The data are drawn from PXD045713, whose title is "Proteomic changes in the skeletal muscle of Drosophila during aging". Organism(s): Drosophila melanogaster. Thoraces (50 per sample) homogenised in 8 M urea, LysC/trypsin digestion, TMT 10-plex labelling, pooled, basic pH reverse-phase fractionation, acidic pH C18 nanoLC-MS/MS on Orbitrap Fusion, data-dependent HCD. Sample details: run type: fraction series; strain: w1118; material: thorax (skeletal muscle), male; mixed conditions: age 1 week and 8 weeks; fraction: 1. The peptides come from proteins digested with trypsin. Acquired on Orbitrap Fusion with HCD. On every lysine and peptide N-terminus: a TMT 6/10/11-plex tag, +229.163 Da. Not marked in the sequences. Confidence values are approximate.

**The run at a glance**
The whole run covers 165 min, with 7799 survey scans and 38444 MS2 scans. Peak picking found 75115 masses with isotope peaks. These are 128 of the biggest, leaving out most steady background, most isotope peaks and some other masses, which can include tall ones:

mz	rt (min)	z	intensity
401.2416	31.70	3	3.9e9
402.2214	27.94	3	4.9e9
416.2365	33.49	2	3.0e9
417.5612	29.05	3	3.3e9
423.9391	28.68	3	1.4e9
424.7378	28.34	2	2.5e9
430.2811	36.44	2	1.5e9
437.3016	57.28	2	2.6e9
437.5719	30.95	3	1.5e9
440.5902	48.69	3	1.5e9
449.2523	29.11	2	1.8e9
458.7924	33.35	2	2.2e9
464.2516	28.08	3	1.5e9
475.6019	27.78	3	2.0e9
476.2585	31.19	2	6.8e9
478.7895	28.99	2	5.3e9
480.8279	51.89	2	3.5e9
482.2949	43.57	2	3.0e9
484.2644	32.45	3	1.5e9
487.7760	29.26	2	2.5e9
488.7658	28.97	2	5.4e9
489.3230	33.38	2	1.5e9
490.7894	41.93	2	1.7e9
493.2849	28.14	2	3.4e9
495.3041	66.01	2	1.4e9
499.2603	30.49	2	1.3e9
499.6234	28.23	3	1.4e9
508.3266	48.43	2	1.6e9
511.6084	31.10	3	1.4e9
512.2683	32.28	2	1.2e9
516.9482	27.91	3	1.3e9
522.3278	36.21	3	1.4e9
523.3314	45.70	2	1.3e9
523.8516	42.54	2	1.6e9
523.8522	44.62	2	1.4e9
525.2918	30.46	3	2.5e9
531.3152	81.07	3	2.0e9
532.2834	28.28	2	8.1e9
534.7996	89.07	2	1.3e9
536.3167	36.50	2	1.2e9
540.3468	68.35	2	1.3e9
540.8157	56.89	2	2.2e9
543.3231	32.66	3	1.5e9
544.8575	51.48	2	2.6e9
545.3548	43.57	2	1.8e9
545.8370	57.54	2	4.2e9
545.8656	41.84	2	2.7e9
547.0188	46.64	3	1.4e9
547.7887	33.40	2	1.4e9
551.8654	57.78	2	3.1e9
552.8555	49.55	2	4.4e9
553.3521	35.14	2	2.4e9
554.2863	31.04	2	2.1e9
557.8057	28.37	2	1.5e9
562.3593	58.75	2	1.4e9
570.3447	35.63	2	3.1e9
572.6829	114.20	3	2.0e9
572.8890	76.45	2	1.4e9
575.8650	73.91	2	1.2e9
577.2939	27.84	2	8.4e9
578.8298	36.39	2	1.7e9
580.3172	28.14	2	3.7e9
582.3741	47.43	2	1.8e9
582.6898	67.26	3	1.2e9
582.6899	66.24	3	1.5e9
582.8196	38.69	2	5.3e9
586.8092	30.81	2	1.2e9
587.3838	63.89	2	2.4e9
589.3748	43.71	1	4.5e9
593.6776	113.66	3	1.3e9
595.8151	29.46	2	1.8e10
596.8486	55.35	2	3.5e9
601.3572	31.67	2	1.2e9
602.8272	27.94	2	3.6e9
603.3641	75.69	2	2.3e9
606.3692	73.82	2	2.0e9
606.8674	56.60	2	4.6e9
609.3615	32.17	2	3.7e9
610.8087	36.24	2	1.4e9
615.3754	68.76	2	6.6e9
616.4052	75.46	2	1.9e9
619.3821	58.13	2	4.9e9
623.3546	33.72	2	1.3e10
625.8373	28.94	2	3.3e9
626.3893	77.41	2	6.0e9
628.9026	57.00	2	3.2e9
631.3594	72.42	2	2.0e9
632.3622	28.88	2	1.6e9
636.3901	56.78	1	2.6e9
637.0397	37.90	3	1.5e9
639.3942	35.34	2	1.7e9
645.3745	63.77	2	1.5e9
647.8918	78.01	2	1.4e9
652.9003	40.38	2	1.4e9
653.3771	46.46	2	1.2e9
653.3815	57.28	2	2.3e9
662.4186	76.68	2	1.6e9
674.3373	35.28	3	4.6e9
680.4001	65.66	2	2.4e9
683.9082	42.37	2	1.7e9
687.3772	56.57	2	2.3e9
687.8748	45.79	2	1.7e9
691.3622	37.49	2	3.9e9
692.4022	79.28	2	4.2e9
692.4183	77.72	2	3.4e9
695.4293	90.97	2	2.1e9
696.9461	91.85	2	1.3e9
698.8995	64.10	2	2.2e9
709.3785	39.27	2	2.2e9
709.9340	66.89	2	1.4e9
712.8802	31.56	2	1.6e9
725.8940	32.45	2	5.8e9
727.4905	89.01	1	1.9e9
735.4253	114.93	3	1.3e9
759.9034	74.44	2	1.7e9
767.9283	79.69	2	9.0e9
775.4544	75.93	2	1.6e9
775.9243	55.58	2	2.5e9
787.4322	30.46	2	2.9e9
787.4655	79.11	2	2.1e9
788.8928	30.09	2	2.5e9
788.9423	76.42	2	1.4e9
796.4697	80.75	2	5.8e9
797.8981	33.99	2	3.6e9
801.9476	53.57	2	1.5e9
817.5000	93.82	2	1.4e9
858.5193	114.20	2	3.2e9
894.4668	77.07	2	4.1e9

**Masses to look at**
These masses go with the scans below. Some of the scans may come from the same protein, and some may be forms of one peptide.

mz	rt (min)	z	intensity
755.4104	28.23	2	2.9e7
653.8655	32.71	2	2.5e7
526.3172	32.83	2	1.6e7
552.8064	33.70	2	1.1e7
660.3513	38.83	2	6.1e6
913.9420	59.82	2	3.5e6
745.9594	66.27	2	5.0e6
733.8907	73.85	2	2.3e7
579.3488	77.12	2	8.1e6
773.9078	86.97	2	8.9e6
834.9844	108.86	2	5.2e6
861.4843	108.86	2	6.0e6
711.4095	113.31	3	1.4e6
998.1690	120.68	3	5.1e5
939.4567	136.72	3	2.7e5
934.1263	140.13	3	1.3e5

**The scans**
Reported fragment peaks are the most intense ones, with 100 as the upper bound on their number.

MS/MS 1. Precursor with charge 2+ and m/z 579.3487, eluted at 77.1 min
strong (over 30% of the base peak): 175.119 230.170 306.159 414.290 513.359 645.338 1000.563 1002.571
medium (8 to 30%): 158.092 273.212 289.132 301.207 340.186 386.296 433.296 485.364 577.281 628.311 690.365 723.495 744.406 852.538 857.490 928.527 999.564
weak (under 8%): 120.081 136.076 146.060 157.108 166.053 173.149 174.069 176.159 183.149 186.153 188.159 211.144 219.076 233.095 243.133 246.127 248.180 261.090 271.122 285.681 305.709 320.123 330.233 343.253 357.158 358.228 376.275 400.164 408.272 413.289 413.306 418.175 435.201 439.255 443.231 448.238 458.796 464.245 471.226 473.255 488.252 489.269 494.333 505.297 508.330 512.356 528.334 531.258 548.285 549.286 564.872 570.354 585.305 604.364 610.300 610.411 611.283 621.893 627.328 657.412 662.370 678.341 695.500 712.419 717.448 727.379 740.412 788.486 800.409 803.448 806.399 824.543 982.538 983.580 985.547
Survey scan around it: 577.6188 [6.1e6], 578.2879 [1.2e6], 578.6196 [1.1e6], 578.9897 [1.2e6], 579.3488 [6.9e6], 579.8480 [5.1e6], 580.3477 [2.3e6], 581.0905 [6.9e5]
Annotation:
- 157.108: y1-H2O
- 158.092: y1-NH3
- 175.119: y1
- 183.149: int. PL-CO
- 211.144: int. PL
- 230.170: tag ion
- 233.095: int. EM-CO
- 243.133: int. LE
- 261.090: int. EM
- 273.212: a1
- 289.132: y2-NH3
- 301.207: b1
- 306.159: y2
- 340.186: int. PLE
- 386.296: a2
- 414.290: b2
- 418.175: y3-NH3
- 435.201: y3
- 439.255: int. VPLE
- 471.226: int. PLEM
- 485.364: a3
- 513.359: b3
- 531.258: y4-NH3
- 548.285: y4
- 610.411: b4
- 627.328: y5-H2O
- 628.311: y5-NH3
- 645.338: y5
- 695.500: a5
- 723.495: b5
- 727.379: y6-NH3
- 744.406: y6
- 824.543: a6
- 852.538: b6
- 857.490: y7
- 983.580: b7
Peptide matches:
* ALVPLEMR, 99%

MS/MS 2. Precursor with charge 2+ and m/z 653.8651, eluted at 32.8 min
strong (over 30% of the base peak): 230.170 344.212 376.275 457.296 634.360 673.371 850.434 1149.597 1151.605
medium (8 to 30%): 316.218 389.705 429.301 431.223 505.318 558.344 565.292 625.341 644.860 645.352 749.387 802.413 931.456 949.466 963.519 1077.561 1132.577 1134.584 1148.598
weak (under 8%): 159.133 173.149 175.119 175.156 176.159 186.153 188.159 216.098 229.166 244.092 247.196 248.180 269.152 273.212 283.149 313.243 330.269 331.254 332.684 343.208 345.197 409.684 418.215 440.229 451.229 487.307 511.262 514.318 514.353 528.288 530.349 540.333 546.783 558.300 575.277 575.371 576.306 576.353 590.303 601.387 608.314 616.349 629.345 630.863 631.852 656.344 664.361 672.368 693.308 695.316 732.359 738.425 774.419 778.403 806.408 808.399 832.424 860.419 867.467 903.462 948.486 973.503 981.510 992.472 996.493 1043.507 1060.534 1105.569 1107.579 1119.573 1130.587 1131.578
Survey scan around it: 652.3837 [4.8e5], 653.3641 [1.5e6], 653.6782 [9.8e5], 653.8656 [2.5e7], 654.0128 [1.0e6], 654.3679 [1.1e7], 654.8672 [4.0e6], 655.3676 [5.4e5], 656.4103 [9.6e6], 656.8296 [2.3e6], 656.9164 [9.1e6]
Annotation:
- 230.170: tag ion
- 316.218: a1
- 344.212: b1
- 376.275: y1
- 429.301: a2
- 457.296: b2
- 487.307: y2-H2O
- 505.318: y2
- 530.349: a3
- 540.333: b3-H2O
- 558.344: b3
- 616.349: y3-H2O
- 634.360: y3
- 644.860: precursor-H2O 2+
- 645.352: precursor-NH3 2+
- 656.344: b4-NH3
- 673.371: b4
- 732.359: y4-NH3
- 749.387: y4
- 774.419: a5
- 802.413: b5
- 832.424: y5-H2O
- 850.434: y5
- 903.462: a6
- 931.456: b6
- 963.519: y6
Peptide matches:
* NITDEEK, 99%

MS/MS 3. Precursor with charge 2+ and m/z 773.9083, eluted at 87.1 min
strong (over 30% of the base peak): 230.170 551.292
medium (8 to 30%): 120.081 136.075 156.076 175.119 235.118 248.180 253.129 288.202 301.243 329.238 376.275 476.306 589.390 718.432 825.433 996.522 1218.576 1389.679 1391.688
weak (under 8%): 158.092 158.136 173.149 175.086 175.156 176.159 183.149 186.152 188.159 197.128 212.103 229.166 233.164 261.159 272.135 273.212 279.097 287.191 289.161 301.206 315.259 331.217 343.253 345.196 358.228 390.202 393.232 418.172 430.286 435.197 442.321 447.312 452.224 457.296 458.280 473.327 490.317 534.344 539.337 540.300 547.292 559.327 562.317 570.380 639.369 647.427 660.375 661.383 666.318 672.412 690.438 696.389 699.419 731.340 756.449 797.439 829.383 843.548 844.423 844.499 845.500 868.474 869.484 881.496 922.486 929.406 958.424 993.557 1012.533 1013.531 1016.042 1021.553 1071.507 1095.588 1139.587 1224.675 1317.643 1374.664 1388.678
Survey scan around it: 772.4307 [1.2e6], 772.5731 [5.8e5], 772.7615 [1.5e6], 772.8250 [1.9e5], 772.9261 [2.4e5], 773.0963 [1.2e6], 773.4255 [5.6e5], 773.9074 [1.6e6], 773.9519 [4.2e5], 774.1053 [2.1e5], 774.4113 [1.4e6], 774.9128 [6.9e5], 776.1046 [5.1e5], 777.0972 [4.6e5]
Annotation:
- 120.081: immonium F
- 136.075: immonium Y
- 158.092: y1-NH3
- 175.119: y1
- 230.170: tag ion
- 272.135: y2-NH3
- 289.161: y2
- 301.243: a1
- 329.238: b1
- 390.202: int. FLE
- 435.197: y3-NH3
- 452.224: y3
- 476.306: b2
- 551.292: y4
- 589.390: b3
- 666.318: y5
- 690.438: a4
- 718.432: b4
- 829.383: y6
- 881.496: b5
- 958.424: y7
- 996.522: b6
- 1071.507: y8
- 1095.588: b7
- 1218.576: y9
Peptide matches:
* VFLEYDVYNR, 99%

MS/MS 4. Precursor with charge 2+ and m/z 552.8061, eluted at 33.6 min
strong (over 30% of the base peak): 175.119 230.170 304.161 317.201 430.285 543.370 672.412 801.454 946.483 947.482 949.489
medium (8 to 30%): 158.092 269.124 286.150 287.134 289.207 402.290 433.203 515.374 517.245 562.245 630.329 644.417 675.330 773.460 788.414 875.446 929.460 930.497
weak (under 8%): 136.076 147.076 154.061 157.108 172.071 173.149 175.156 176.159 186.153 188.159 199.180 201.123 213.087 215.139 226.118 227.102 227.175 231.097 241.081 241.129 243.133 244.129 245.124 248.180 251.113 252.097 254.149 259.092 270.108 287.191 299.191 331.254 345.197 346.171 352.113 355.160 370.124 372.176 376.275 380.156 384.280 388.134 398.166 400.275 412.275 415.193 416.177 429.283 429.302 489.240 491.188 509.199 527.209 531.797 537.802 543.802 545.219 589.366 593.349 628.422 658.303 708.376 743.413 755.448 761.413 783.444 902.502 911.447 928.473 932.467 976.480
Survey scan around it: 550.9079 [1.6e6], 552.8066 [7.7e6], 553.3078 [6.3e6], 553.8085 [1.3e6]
Annotation:
- 157.108: y1-H2O
- 158.092: y1-NH3
- 175.119: y1
- 199.180: int. II-CO
- 215.139: int. IE-CO
- 227.175: int. II
- 230.170: tag ion
- 231.097: int. EE-CO
- 241.081: int. EE-H2O
- 243.133: int. IE
- 259.092: int. EE
- 286.150: y2-H2O
- 287.134: y2-NH3
- 289.207: a1
- 304.161: y2
- 317.201: b1
- 370.124: int. EEE-H2O
- 372.176: int. IEE
- 388.134: int. EEE
- 402.290: a2
- 412.275: b2-H2O
- 415.193: y3-H2O
- 416.177: y3-NH3
- 430.285: b2
- 433.203: y3
- 515.374: a3
- 543.370: b3
- 543.802: precursor-H2O 2+
- 545.219: y4-NH3
- 562.245: y4
- 644.417: a4
- 658.303: y5-NH3
- 672.412: b4
- 675.330: y5
- 773.460: a5
- 783.444: b5-H2O
- 788.414: y6
- 801.454: b5
- 902.502: a6
- 930.497: b6
Peptide matches:
* SIIEEER, 99%

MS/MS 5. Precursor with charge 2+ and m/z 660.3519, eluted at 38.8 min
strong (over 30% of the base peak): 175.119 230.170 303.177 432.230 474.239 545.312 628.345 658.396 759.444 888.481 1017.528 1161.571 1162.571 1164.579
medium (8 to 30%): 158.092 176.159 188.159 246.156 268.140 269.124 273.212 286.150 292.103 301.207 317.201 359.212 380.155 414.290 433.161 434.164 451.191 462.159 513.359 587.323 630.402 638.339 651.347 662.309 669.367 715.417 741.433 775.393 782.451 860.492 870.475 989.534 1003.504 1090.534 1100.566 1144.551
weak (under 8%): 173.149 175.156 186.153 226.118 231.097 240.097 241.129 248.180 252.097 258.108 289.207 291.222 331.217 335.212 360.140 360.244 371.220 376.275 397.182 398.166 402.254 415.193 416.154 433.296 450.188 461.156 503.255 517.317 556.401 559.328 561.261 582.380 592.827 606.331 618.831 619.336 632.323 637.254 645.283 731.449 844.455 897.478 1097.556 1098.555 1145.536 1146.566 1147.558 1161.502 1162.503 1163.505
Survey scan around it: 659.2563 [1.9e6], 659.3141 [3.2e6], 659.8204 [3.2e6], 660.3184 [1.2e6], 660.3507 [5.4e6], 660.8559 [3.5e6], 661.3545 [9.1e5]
Annotation:
- 158.092: y1-NH3
- 175.119: y1
- 230.170: tag ion
- 231.097: int. TE
- 240.097: int. EQ-H2O
- 258.108: int. EQ
- 286.150: y2-NH3
- 289.207: a1
- 303.177: y2
- 317.201: b1
- 360.140: int. TEE
- 415.193: y3-NH3
- 432.230: b2
- 517.317: a3
- 545.312: b3
- 561.261: y4
- 630.402: a4
- 645.283: y5-NH3
- 651.347: precursor-H2O 2+
- 658.396: b4
- 662.309: y5
- 731.449: a5
- 741.433: b5-H2O
- 759.444: b5
- 775.393: y6
- 860.492: a6
- 870.475: b6-H2O
- 888.481: b6
- 989.534: a7
- 1003.504: y8
- 1017.528: b7
Peptide matches:
* SDLLTEEQR, 99%

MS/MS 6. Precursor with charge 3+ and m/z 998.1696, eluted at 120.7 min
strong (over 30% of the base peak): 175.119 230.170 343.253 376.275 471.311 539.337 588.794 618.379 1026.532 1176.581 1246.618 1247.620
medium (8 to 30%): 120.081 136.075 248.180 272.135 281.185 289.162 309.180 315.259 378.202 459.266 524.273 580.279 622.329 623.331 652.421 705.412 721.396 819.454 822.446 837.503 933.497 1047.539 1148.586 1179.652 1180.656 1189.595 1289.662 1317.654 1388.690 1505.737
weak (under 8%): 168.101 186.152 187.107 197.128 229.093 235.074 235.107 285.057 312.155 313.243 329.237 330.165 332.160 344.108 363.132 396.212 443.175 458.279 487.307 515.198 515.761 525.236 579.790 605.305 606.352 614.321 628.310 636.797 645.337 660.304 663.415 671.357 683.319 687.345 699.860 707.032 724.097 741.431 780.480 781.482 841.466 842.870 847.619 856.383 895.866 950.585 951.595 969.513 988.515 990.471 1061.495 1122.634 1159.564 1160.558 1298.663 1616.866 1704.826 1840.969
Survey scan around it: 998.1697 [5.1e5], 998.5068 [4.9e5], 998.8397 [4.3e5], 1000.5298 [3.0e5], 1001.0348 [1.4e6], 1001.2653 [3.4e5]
Annotation:
- 120.081: immonium F
- 136.075: immonium Y
- 175.119: y1
- 229.093: int. NN
- 230.170: tag ion
- 235.107: int. FS
- 272.135: y2-NH3
- 289.162: y2
- 312.155: int. ITD-H2O
- 315.259: a1
- 330.165: int. ITD
- 343.253: b1
- 459.266: y4
- 471.311: b2
- 605.305: y5-NH3
- 618.379: b3
- 622.329: y5
- 705.412: b4
- 721.396: y6
- 819.454: b5
- 822.446: y7
- 933.497: b6
- 969.513: y8
- 1026.532: y9
- 1047.539: b7
- 1148.586: a8
- 1159.564: b8-NH3
- 1160.558: b8-NH3 M+1
- 1176.581: b8
- 1189.595: y10
- 1246.618: y11
- 1247.620: y11 M+1
- 1289.662: b9
- 1317.654: y12
- 1388.690: y13
- 1505.737: b11
Peptide matches:
* LQFSNNNEITDVAAGYGFTVYAVNR, 99%

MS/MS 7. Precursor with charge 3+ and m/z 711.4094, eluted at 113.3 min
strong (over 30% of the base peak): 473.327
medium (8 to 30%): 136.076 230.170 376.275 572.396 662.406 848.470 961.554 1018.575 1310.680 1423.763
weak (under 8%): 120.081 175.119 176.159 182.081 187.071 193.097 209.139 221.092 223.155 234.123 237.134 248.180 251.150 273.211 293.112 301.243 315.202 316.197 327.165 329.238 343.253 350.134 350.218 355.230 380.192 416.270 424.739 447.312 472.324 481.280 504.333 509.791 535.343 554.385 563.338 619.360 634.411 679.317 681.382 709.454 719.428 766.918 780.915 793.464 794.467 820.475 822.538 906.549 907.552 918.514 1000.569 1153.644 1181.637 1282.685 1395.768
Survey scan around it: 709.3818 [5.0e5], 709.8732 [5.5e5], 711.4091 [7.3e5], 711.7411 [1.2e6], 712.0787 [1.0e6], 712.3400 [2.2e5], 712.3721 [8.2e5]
Annotation:
- 120.081: immonium F
- 136.076: immonium Y
- 187.071: int. GE
- 193.097: int. GY-CO
- 209.139: int. HV-CO
- 221.092: int. GY
- 223.155: int. LH-CO
- 230.170: tag ion
- 237.134: int. HV
- 251.150: int. LH
- 293.112: int. YE
- 301.243: a1
- 329.238: b1
- 350.134: int. GYE
- 350.218: int. LHV
- 355.230: y4 2+
- 376.275: y1
- 380.192: int. ELH
- 416.270: b2
- 473.327: y2
- 535.343: a3
- 554.385: y3-H2O
- 563.338: b3
- 572.396: y3
- 634.411: a4
- 662.406: b4
- 709.454: y4
- 719.428: b5
- 780.915: b12 2+
- 820.475: a6
- 822.538: y5
- 848.470: b6
- 961.554: b7
- 1000.569: b8-H2O
- 1018.575: b8
- 1153.644: y8-H2O
- 1181.637: b9
- 1282.685: a10
- 1310.680: b10
- 1395.768: y10-H2O
- 1423.763: b11
Peptide matches:
* VSFVGELGYELHVPK, 99%

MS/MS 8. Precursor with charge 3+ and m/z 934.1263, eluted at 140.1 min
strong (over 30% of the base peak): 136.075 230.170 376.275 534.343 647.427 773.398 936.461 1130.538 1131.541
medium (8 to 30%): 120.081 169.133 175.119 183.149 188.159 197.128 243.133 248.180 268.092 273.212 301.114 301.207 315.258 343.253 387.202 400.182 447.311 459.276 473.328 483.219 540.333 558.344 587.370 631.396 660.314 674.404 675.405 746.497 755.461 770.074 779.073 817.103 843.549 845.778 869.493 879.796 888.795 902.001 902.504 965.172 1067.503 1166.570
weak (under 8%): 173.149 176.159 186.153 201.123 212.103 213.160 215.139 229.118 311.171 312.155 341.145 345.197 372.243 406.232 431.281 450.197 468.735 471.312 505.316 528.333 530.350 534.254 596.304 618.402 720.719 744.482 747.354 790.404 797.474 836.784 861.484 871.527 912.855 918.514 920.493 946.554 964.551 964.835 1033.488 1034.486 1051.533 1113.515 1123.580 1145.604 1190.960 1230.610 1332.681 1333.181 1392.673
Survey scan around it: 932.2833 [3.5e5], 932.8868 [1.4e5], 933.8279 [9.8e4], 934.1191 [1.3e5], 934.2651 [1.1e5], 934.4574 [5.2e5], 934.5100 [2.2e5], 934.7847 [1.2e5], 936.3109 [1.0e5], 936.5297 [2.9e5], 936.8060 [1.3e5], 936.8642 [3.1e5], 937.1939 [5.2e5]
Annotation:
- 120.081: immonium F
- 136.075: immonium Y
- 175.119: y1
- 212.103: int. PGG
- 230.170: tag ion
- 311.171: int. VPGG
- 341.145: int. PGGE
- 345.197: b1
- 660.314: b4
- 773.398: b5
- 790.404: y6
- 936.461: b6
- 1033.488: y9
- 1067.503: b7
- 1113.515: y10-NH3
- 1130.538: y10
- 1131.541: y10 M+1
- 1166.570: b8
- 1392.673: y12
Peptide matches:
* DNSNLYMVLEYVPGGEMFSHLR, 99%

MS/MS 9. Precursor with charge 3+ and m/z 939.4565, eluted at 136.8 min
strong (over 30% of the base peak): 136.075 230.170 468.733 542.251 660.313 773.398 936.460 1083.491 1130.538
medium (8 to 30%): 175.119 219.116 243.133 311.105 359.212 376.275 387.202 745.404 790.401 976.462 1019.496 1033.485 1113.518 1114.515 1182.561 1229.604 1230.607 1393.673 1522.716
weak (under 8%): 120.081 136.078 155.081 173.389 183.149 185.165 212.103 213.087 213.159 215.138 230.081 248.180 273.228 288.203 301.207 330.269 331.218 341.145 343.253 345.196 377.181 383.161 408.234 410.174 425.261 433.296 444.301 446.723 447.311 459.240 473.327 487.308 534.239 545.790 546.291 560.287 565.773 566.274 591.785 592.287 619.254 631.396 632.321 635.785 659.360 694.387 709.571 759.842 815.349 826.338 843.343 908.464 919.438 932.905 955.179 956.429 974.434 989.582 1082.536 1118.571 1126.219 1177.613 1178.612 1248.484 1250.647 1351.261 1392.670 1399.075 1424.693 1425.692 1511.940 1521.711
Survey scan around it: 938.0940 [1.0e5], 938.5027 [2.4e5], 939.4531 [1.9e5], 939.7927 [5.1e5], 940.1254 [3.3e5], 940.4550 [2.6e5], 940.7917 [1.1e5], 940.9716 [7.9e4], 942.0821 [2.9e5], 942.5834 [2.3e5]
Against scan 8, the neutral mass is about 15.99 Da heavier. Shared peaks include that scan's b4, b5, b6, y1, y6, y9, y10 and y12. Shifted by that mass: scan 8's b7 to 1083.491, b8 to 1182.561.
Annotation:
- 120.081: immonium F
- 136.075: immonium Y
- 155.081: int. PG
- 175.119: y1
- 185.165: int. VL-CO
- 212.103: int. PGG
- 213.159: int. VL
- 215.138: int. LE-CO
- 230.170: tag ion
- 243.133: int. LE
- 288.203: y2
- 311.105: int. YM[+15.9949]
- 341.145: int. PGGE
- 345.196: b1
- 408.234: y3-NH3
- 410.174: int. YM[+15.9949]V
- 425.261: y3
- 459.240: b2
- 565.773: y10 2+
- 619.254: int. PGGEMF
- 632.321: a4
- 659.360: y5
- 660.313: b4
- 745.404: a5
- 773.398: b5
- 790.401: y6
- 908.464: a6
- 919.438: y7
- 936.460: b6
- 976.462: y8
- 1019.496: b7-CH4SO
- 1033.485: y9
- 1083.491: b7
- 1113.518: y10-NH3
- 1114.515: y10-NH3 M+1
- 1118.571: b8-CH4SO
- 1130.538: y10
- 1182.561: b8
- 1229.604: y11
- 1392.670: y12
- 1424.693: b10
- 1521.711: y13
Peptide matches:
* DNSNLYM[+15.9949]VLEYVPGGEMFSHLR, 99%

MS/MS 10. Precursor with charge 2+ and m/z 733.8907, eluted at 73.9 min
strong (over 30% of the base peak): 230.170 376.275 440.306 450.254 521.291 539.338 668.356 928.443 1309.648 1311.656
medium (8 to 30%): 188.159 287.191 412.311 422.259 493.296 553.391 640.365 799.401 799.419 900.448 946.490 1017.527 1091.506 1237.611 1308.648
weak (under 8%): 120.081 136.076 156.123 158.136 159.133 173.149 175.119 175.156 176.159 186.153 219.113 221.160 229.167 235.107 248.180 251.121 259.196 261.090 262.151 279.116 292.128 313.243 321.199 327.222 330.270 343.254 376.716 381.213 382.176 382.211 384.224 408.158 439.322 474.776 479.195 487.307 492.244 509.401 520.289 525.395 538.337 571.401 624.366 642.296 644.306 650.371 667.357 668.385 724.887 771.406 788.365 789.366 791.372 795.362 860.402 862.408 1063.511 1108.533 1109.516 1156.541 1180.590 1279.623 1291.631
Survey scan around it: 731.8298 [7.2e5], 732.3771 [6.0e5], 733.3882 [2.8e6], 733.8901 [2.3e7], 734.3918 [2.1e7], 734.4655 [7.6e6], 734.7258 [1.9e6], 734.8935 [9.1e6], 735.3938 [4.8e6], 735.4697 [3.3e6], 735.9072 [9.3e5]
Annotation:
- 120.081: immonium F
- 136.076: immonium Y
- 219.113: int. AF
- 230.170: tag ion
- 235.107: int. YA
- 251.121: int. FM-CO
- 259.196: a1
- 261.090: int. ME
- 279.116: int. FM
- 287.191: b1
- 376.275: y1
- 382.176: int. YAF
- 408.158: int. FME
- 422.259: a2
- 450.254: b2
- 479.195: int. AFME
- 493.296: a3
- 521.291: b3
- 539.338: y2
- 640.365: a4
- 650.371: y3-H2O
- 668.356: b4
- 668.385: y3
- 724.887: precursor-H2O 2+
- 771.406: a5
- 799.401: b5
- 799.419: y4
- 900.448: a6
- 928.443: b6
- 946.490: y5
- 1017.527: y6
- 1063.511: a7
- 1091.506: b7
- 1180.590: y7
Peptide matches:
* GYAFMEYK, 99%

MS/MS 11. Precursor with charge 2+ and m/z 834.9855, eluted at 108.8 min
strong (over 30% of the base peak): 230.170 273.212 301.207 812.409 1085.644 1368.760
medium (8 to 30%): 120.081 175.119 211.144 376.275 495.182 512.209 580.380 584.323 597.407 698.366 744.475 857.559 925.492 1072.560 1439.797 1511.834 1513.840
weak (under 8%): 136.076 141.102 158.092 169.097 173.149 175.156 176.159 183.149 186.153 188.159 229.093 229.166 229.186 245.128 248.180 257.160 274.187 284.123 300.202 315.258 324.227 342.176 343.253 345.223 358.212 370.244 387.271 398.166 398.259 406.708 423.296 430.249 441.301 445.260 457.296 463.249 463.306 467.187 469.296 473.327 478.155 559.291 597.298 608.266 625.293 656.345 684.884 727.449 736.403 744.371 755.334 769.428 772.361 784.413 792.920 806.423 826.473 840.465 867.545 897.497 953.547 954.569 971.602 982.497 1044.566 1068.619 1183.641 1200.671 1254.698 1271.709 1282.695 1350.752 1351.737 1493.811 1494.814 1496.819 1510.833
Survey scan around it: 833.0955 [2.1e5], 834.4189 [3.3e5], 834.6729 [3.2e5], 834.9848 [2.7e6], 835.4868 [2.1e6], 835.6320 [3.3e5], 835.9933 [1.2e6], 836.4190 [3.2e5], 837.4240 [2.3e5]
Annotation:
- 120.081: immonium F
- 141.102: int. PA-CO
- 158.092: y1-NH3
- 169.097: int. PA
- 175.119: y1
- 183.149: int. PL-CO
- 211.144: int. PL
- 229.093: int. NN
- 230.170: tag ion
- 245.128: int. FP
- 257.160: y2-NH3
- 273.212: a1
- 274.187: y2
- 284.123: int. PAD
- 301.207: b1
- 324.227: int. PLI
- 342.176: int. NNI
- 358.212: int. IFP
- 370.244: y3-NH3
- 387.271: y3
- 398.166: int. PADN
- 398.259: b2
- 423.296: int. PLIV
- 441.301: a3
- 469.296: b3
- 512.209: int. PADNN
- 580.380: y5-NH3
- 584.323: b4
- 597.407: y5
- 625.293: int. PADNNI
- 684.884: y12 2+
- 698.366: b5
- 727.449: y6-NH3
- 744.475: y6
- 784.413: a6
- 812.409: b6
- 826.473: precursor-NH3 2+
- 857.559: y7
- 897.497: a7
- 925.492: b7
- 954.569: y8-NH3
- 971.602: y8
- 1044.566: a8
- 1068.619: y9-NH3
- 1072.560: b8
- 1085.644: y9
- 1183.641: y10-NH3
- 1200.671: y10
- 1254.698: a10
- 1271.709: y11
- 1282.695: b10
- 1350.752: y12-H2O
- 1351.737: y12-NH3
- 1368.760: y12
Peptide matches:
* APADNNIFPLIVR, 99%

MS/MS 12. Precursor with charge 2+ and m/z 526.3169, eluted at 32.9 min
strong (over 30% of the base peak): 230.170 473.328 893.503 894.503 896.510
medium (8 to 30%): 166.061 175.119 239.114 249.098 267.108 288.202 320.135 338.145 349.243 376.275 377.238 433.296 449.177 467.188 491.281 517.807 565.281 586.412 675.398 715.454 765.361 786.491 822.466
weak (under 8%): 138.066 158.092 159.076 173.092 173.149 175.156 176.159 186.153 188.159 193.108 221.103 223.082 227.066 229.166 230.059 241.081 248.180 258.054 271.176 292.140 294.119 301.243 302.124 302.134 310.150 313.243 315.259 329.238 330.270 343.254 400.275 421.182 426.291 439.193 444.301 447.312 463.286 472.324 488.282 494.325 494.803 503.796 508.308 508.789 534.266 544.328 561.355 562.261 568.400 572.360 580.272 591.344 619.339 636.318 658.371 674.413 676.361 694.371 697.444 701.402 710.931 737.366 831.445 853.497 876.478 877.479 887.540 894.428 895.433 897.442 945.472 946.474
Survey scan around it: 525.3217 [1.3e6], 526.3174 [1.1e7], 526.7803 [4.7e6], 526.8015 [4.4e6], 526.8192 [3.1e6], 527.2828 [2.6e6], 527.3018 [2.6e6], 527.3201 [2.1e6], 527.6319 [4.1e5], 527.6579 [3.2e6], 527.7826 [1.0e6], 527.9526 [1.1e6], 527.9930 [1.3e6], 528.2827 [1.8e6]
Annotation:
- 230.170: tag ion
- 349.243: a1
- 376.275: y1
- 377.238: b1
- 433.296: y2
- 463.286: a3
- 491.281: b3
- 517.807: precursor-NH3 2+
- 544.328: y4-NH3
- 561.355: y4
- 591.344: a5
- 619.339: b5
- 658.371: y6-NH3
- 675.398: y6
- 676.361: b6
Peptide matches:
* FGGGAGK, 30%

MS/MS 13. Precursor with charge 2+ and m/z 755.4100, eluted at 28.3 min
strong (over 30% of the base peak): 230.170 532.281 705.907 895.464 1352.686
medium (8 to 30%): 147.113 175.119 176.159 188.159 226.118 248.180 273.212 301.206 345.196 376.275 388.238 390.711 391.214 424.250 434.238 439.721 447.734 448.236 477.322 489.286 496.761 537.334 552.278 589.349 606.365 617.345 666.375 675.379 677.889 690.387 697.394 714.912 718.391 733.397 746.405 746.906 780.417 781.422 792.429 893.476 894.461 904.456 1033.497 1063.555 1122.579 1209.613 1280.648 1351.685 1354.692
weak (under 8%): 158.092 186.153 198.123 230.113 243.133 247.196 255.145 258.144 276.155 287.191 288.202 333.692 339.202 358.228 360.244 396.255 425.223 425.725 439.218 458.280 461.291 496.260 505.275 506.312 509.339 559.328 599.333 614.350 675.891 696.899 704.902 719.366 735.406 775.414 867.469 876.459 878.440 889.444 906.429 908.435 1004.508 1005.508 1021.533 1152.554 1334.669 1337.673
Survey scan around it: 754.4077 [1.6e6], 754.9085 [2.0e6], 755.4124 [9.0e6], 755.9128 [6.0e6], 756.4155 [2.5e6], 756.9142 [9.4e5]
Annotation:
- 230.170: tag ion
- 273.212: a1
- 301.206: b1
- 360.244: a2
- 376.275: y1
- 388.238: b2
- 461.291: a3
- 477.322: y2
- 489.286: b3
- 589.349: a4
- 599.333: b4-H2O
- 606.365: y3
- 617.345: b4
- 718.391: b5
- 735.406: y4
- 746.405: precursor-H2O 2+
- 746.906: precursor-H2O 2+ M+1
- 775.414: b6
- 792.429: y5
- 876.459: a7
- 893.476: y6
- 904.456: b7
- 1004.508: y7-NH3
- 1005.508: a8
- 1021.533: y7
- 1033.497: b8
- 1122.579: y8
- 1209.613: y9
Peptide matches:
* ASTQTGEETK, 99%

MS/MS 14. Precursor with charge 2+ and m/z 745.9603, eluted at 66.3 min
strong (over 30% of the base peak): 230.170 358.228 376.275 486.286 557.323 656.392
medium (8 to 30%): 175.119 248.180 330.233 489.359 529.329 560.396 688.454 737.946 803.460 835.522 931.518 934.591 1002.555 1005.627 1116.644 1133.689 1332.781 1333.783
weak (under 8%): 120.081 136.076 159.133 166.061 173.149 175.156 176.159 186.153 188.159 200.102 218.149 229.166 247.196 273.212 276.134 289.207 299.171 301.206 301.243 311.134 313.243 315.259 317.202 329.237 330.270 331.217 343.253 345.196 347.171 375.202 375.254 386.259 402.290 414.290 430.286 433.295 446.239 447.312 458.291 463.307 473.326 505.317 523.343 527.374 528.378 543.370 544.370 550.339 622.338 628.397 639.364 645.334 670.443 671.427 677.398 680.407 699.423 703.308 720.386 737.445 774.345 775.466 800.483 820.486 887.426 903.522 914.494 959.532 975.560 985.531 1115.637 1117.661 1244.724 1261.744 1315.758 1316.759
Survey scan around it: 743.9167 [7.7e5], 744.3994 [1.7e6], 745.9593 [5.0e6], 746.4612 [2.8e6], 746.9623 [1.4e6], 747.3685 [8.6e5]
Annotation:
- 120.081: immonium F
- 200.102: int. QA
- 230.170: tag ion
- 276.134: int. FQ
- 299.171: int. QAV
- 330.233: a1
- 347.171: int. FQA
- 358.228: b1
- 375.202: int. VFQ
- 376.275: y1
- 446.239: int. QAVF
- 458.291: a2
- 486.286: b2
- 489.359: y2
- 529.329: a3
- 543.370: y3-NH3
- 557.323: b3
- 560.396: y3
- 628.397: a4
- 639.364: b4-NH3
- 656.392: b4
- 670.443: y4-H2O
- 671.427: y4-NH3
- 688.454: y4
- 737.445: precursor-NH3 2+
- 737.946: precursor-NH3 2+ M+1
- 775.466: a5
- 803.460: b5
- 835.522: y5
- 903.522: a6
- 914.494: b6-NH3
- 931.518: b6
- 934.591: y6
- 985.531: b7-NH3
- 1002.555: b7
- 1005.627: y7
- 1115.637: b8
- 1116.644: b8 M+1
- 1133.689: y8
Peptide matches:
* QQAVFQAIK, 99%

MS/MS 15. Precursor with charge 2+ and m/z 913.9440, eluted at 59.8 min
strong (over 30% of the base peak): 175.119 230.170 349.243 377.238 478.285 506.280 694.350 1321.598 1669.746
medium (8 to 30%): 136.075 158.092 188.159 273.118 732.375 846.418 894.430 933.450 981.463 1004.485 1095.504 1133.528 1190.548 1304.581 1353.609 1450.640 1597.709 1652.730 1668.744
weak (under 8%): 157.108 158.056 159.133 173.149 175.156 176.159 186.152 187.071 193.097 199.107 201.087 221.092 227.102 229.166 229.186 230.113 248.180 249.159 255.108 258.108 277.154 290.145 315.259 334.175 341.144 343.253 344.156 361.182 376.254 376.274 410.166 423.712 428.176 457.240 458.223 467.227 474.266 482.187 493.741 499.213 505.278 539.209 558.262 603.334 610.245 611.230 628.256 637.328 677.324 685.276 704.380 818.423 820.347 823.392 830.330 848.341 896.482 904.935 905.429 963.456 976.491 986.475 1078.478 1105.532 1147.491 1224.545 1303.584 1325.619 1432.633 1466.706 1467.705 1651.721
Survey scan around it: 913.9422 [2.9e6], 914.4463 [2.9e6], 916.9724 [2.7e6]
Annotation:
- 136.075: immonium Y
- 157.108: y1-H2O
- 158.092: y1-NH3
- 175.119: y1
- 187.071: int. EG
- 193.097: int. GY-CO
- 199.107: int. EP-CO
- 201.087: int. AE
- 221.092: int. GY
- 227.102: int. EP
- 230.170: tag ion
- 249.159: int. YL-CO
- 258.108: int. AEG
- 273.118: y2-NH3
- 277.154: int. YL
- 290.145: y2
- 334.175: int. GYL
- 341.144: int. PEN
- 344.156: y3-NH3
- 349.243: a1
- 361.182: y3
- 377.238: b1
- 428.176: int. PENS
- 457.240: y4-NH3
- 474.266: y4
- 478.285: a2
- 499.213: int. PENSA
- 506.280: b2
- 603.334: b3
- 628.256: int. PENSAE
- 637.328: y5
- 677.324: y6-NH3
- 694.350: y6
- 704.380: a4
- 732.375: b4
- 818.423: a5
- 823.392: y7
- 846.418: b5
- 894.430: y8
- 904.935: precursor-H2O 2+
- 905.429: precursor-NH3 2+
- 933.450: b6
- 963.456: y9-H2O
- 976.491: a7
- 981.463: y9
- 986.475: b7-H2O
- 1004.485: b7
- 1078.478: y10-NH3
- 1095.504: y10
- 1105.532: a8
- 1133.528: b8
- 1190.548: b9
- 1224.545: y11
- 1303.584: y12-H2O
- 1304.581: y12-NH3
- 1321.598: y12
- 1325.619: a10
- 1353.609: b10
- 1432.633: y13-H2O
- 1450.640: y13
- 1466.706: b11
- 1467.705: b11 M+1
Peptide matches:
* FEPENSAEGYLADR, 99%

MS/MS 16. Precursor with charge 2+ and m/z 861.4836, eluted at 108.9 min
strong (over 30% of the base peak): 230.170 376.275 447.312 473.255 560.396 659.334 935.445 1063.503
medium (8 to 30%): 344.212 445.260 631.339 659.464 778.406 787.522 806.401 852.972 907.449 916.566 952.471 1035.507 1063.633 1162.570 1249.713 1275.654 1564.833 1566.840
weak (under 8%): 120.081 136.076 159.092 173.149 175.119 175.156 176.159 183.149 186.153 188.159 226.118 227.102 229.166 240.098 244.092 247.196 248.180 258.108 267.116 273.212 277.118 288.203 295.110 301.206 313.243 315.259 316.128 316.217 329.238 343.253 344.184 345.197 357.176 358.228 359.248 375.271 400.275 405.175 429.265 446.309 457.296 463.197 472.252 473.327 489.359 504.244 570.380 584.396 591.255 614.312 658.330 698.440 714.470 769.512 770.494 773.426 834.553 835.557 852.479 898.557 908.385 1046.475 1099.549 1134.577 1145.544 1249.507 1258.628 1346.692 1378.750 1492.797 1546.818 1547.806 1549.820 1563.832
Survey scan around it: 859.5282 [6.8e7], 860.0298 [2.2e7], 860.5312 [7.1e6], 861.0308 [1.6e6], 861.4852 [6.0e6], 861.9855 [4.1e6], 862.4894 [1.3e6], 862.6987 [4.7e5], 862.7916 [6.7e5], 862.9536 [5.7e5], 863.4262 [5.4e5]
Annotation:
- 120.081: immonium F
- 159.092: immonium W
- 230.170: tag ion
- 240.098: int. EQ-H2O
- 258.108: int. EQ
- 277.118: int. FE
- 316.128: int. EW
- 316.217: a1
- 344.212: b1
- 357.176: int. EQV
- 359.248: y1-NH3
- 376.275: y1
- 405.175: int. FEQ
- 445.260: a2
- 447.312: y2
- 463.197: int. EWF
- 473.255: b2
- 504.244: int. FEQV
- 560.396: y3
- 591.255: int. WFEQ
- 631.339: a3
- 659.334: b3
- 659.464: y4
- 770.494: y5-NH3
- 778.406: a4
- 787.522: y5
- 806.401: b4
- 852.479: precursor-H2O 2+
- 852.972: precursor-NH3 2+
- 898.557: y6-H2O
- 907.449: a5
- 916.566: y6
- 935.445: b5
- 1035.507: a6
- 1046.475: b6-NH3
- 1063.503: b6
- 1063.633: y7
- 1134.577: a7
- 1145.544: b7-NH3
- 1162.570: b7
- 1249.713: y8
- 1258.628: b8-NH3
- 1275.654: b8
- 1346.692: b9
- 1378.750: y9
Peptide matches:
* NEWFEQVLAK, 99%

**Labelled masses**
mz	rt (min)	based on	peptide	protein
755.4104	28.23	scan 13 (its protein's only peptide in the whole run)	ASTQTGEETK	IP15869p (Q29QY8) (rests on one peptide)
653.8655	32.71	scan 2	NITDEEK	ema
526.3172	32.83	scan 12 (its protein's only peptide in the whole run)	FGGGAGK (only a guess)	Ca-alpha1D (or a close relative), if the peptide is right (rests on one peptide)
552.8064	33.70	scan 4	SIIEEER	RH09889p (A9UND2)
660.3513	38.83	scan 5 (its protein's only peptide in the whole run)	SDLLTEEQR	Ns3 (rests on one peptide)
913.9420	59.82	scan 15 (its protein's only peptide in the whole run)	FEPENSAEGYLADR	SmydA-7 (rests on one peptide)
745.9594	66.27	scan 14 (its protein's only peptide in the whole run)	QQAVFQAIK	CG9273-PA (C0MJ04) (rests on one peptide)
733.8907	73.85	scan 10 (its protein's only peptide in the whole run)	GYAFMEYK	eIF3b (rests on one peptide)
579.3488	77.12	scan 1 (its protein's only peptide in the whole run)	ALVPLEMR	Uncharacterized protein, isoform C (A0A0B4KFB8) (rests on one peptide)
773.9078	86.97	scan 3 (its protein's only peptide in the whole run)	VFLEYDVYNR	AT20832p (Q8T8W7) (rests on one peptide)
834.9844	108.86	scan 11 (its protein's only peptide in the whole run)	APADNNIFPLIVR	IP21342p (C3KGQ8) (rests on one peptide)
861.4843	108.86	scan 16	NEWFEQVLAK	ema
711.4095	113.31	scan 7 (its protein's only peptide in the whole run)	VSFVGELGYELHVPK	Sardh (rests on one peptide)
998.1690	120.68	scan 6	LQFSNNNEITDVAAGYGFTVYAVNR	RH09889p (A9UND2)
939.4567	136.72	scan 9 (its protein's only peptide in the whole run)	DNSNLYM[+15.9949]VLEYVPGGEMFSHLR	Pka-C1 (rests on one peptide)
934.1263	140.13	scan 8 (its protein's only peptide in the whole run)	DNSNLYMVLEYVPGGEMFSHLR	Pka-C1 (rests on one peptide)

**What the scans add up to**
- Scans 2 and 16: 2 peptides of Protein CLEC16A homolog (ema, Q9VEV4). These scans cover residues 447-453 and 509-518 of its 1067 residues.
- Scans 4 and 6: 2 peptides of RH09889p (CG3862, A9UND2). These scans cover residues 88-112 and 200-206 of its 462 residues.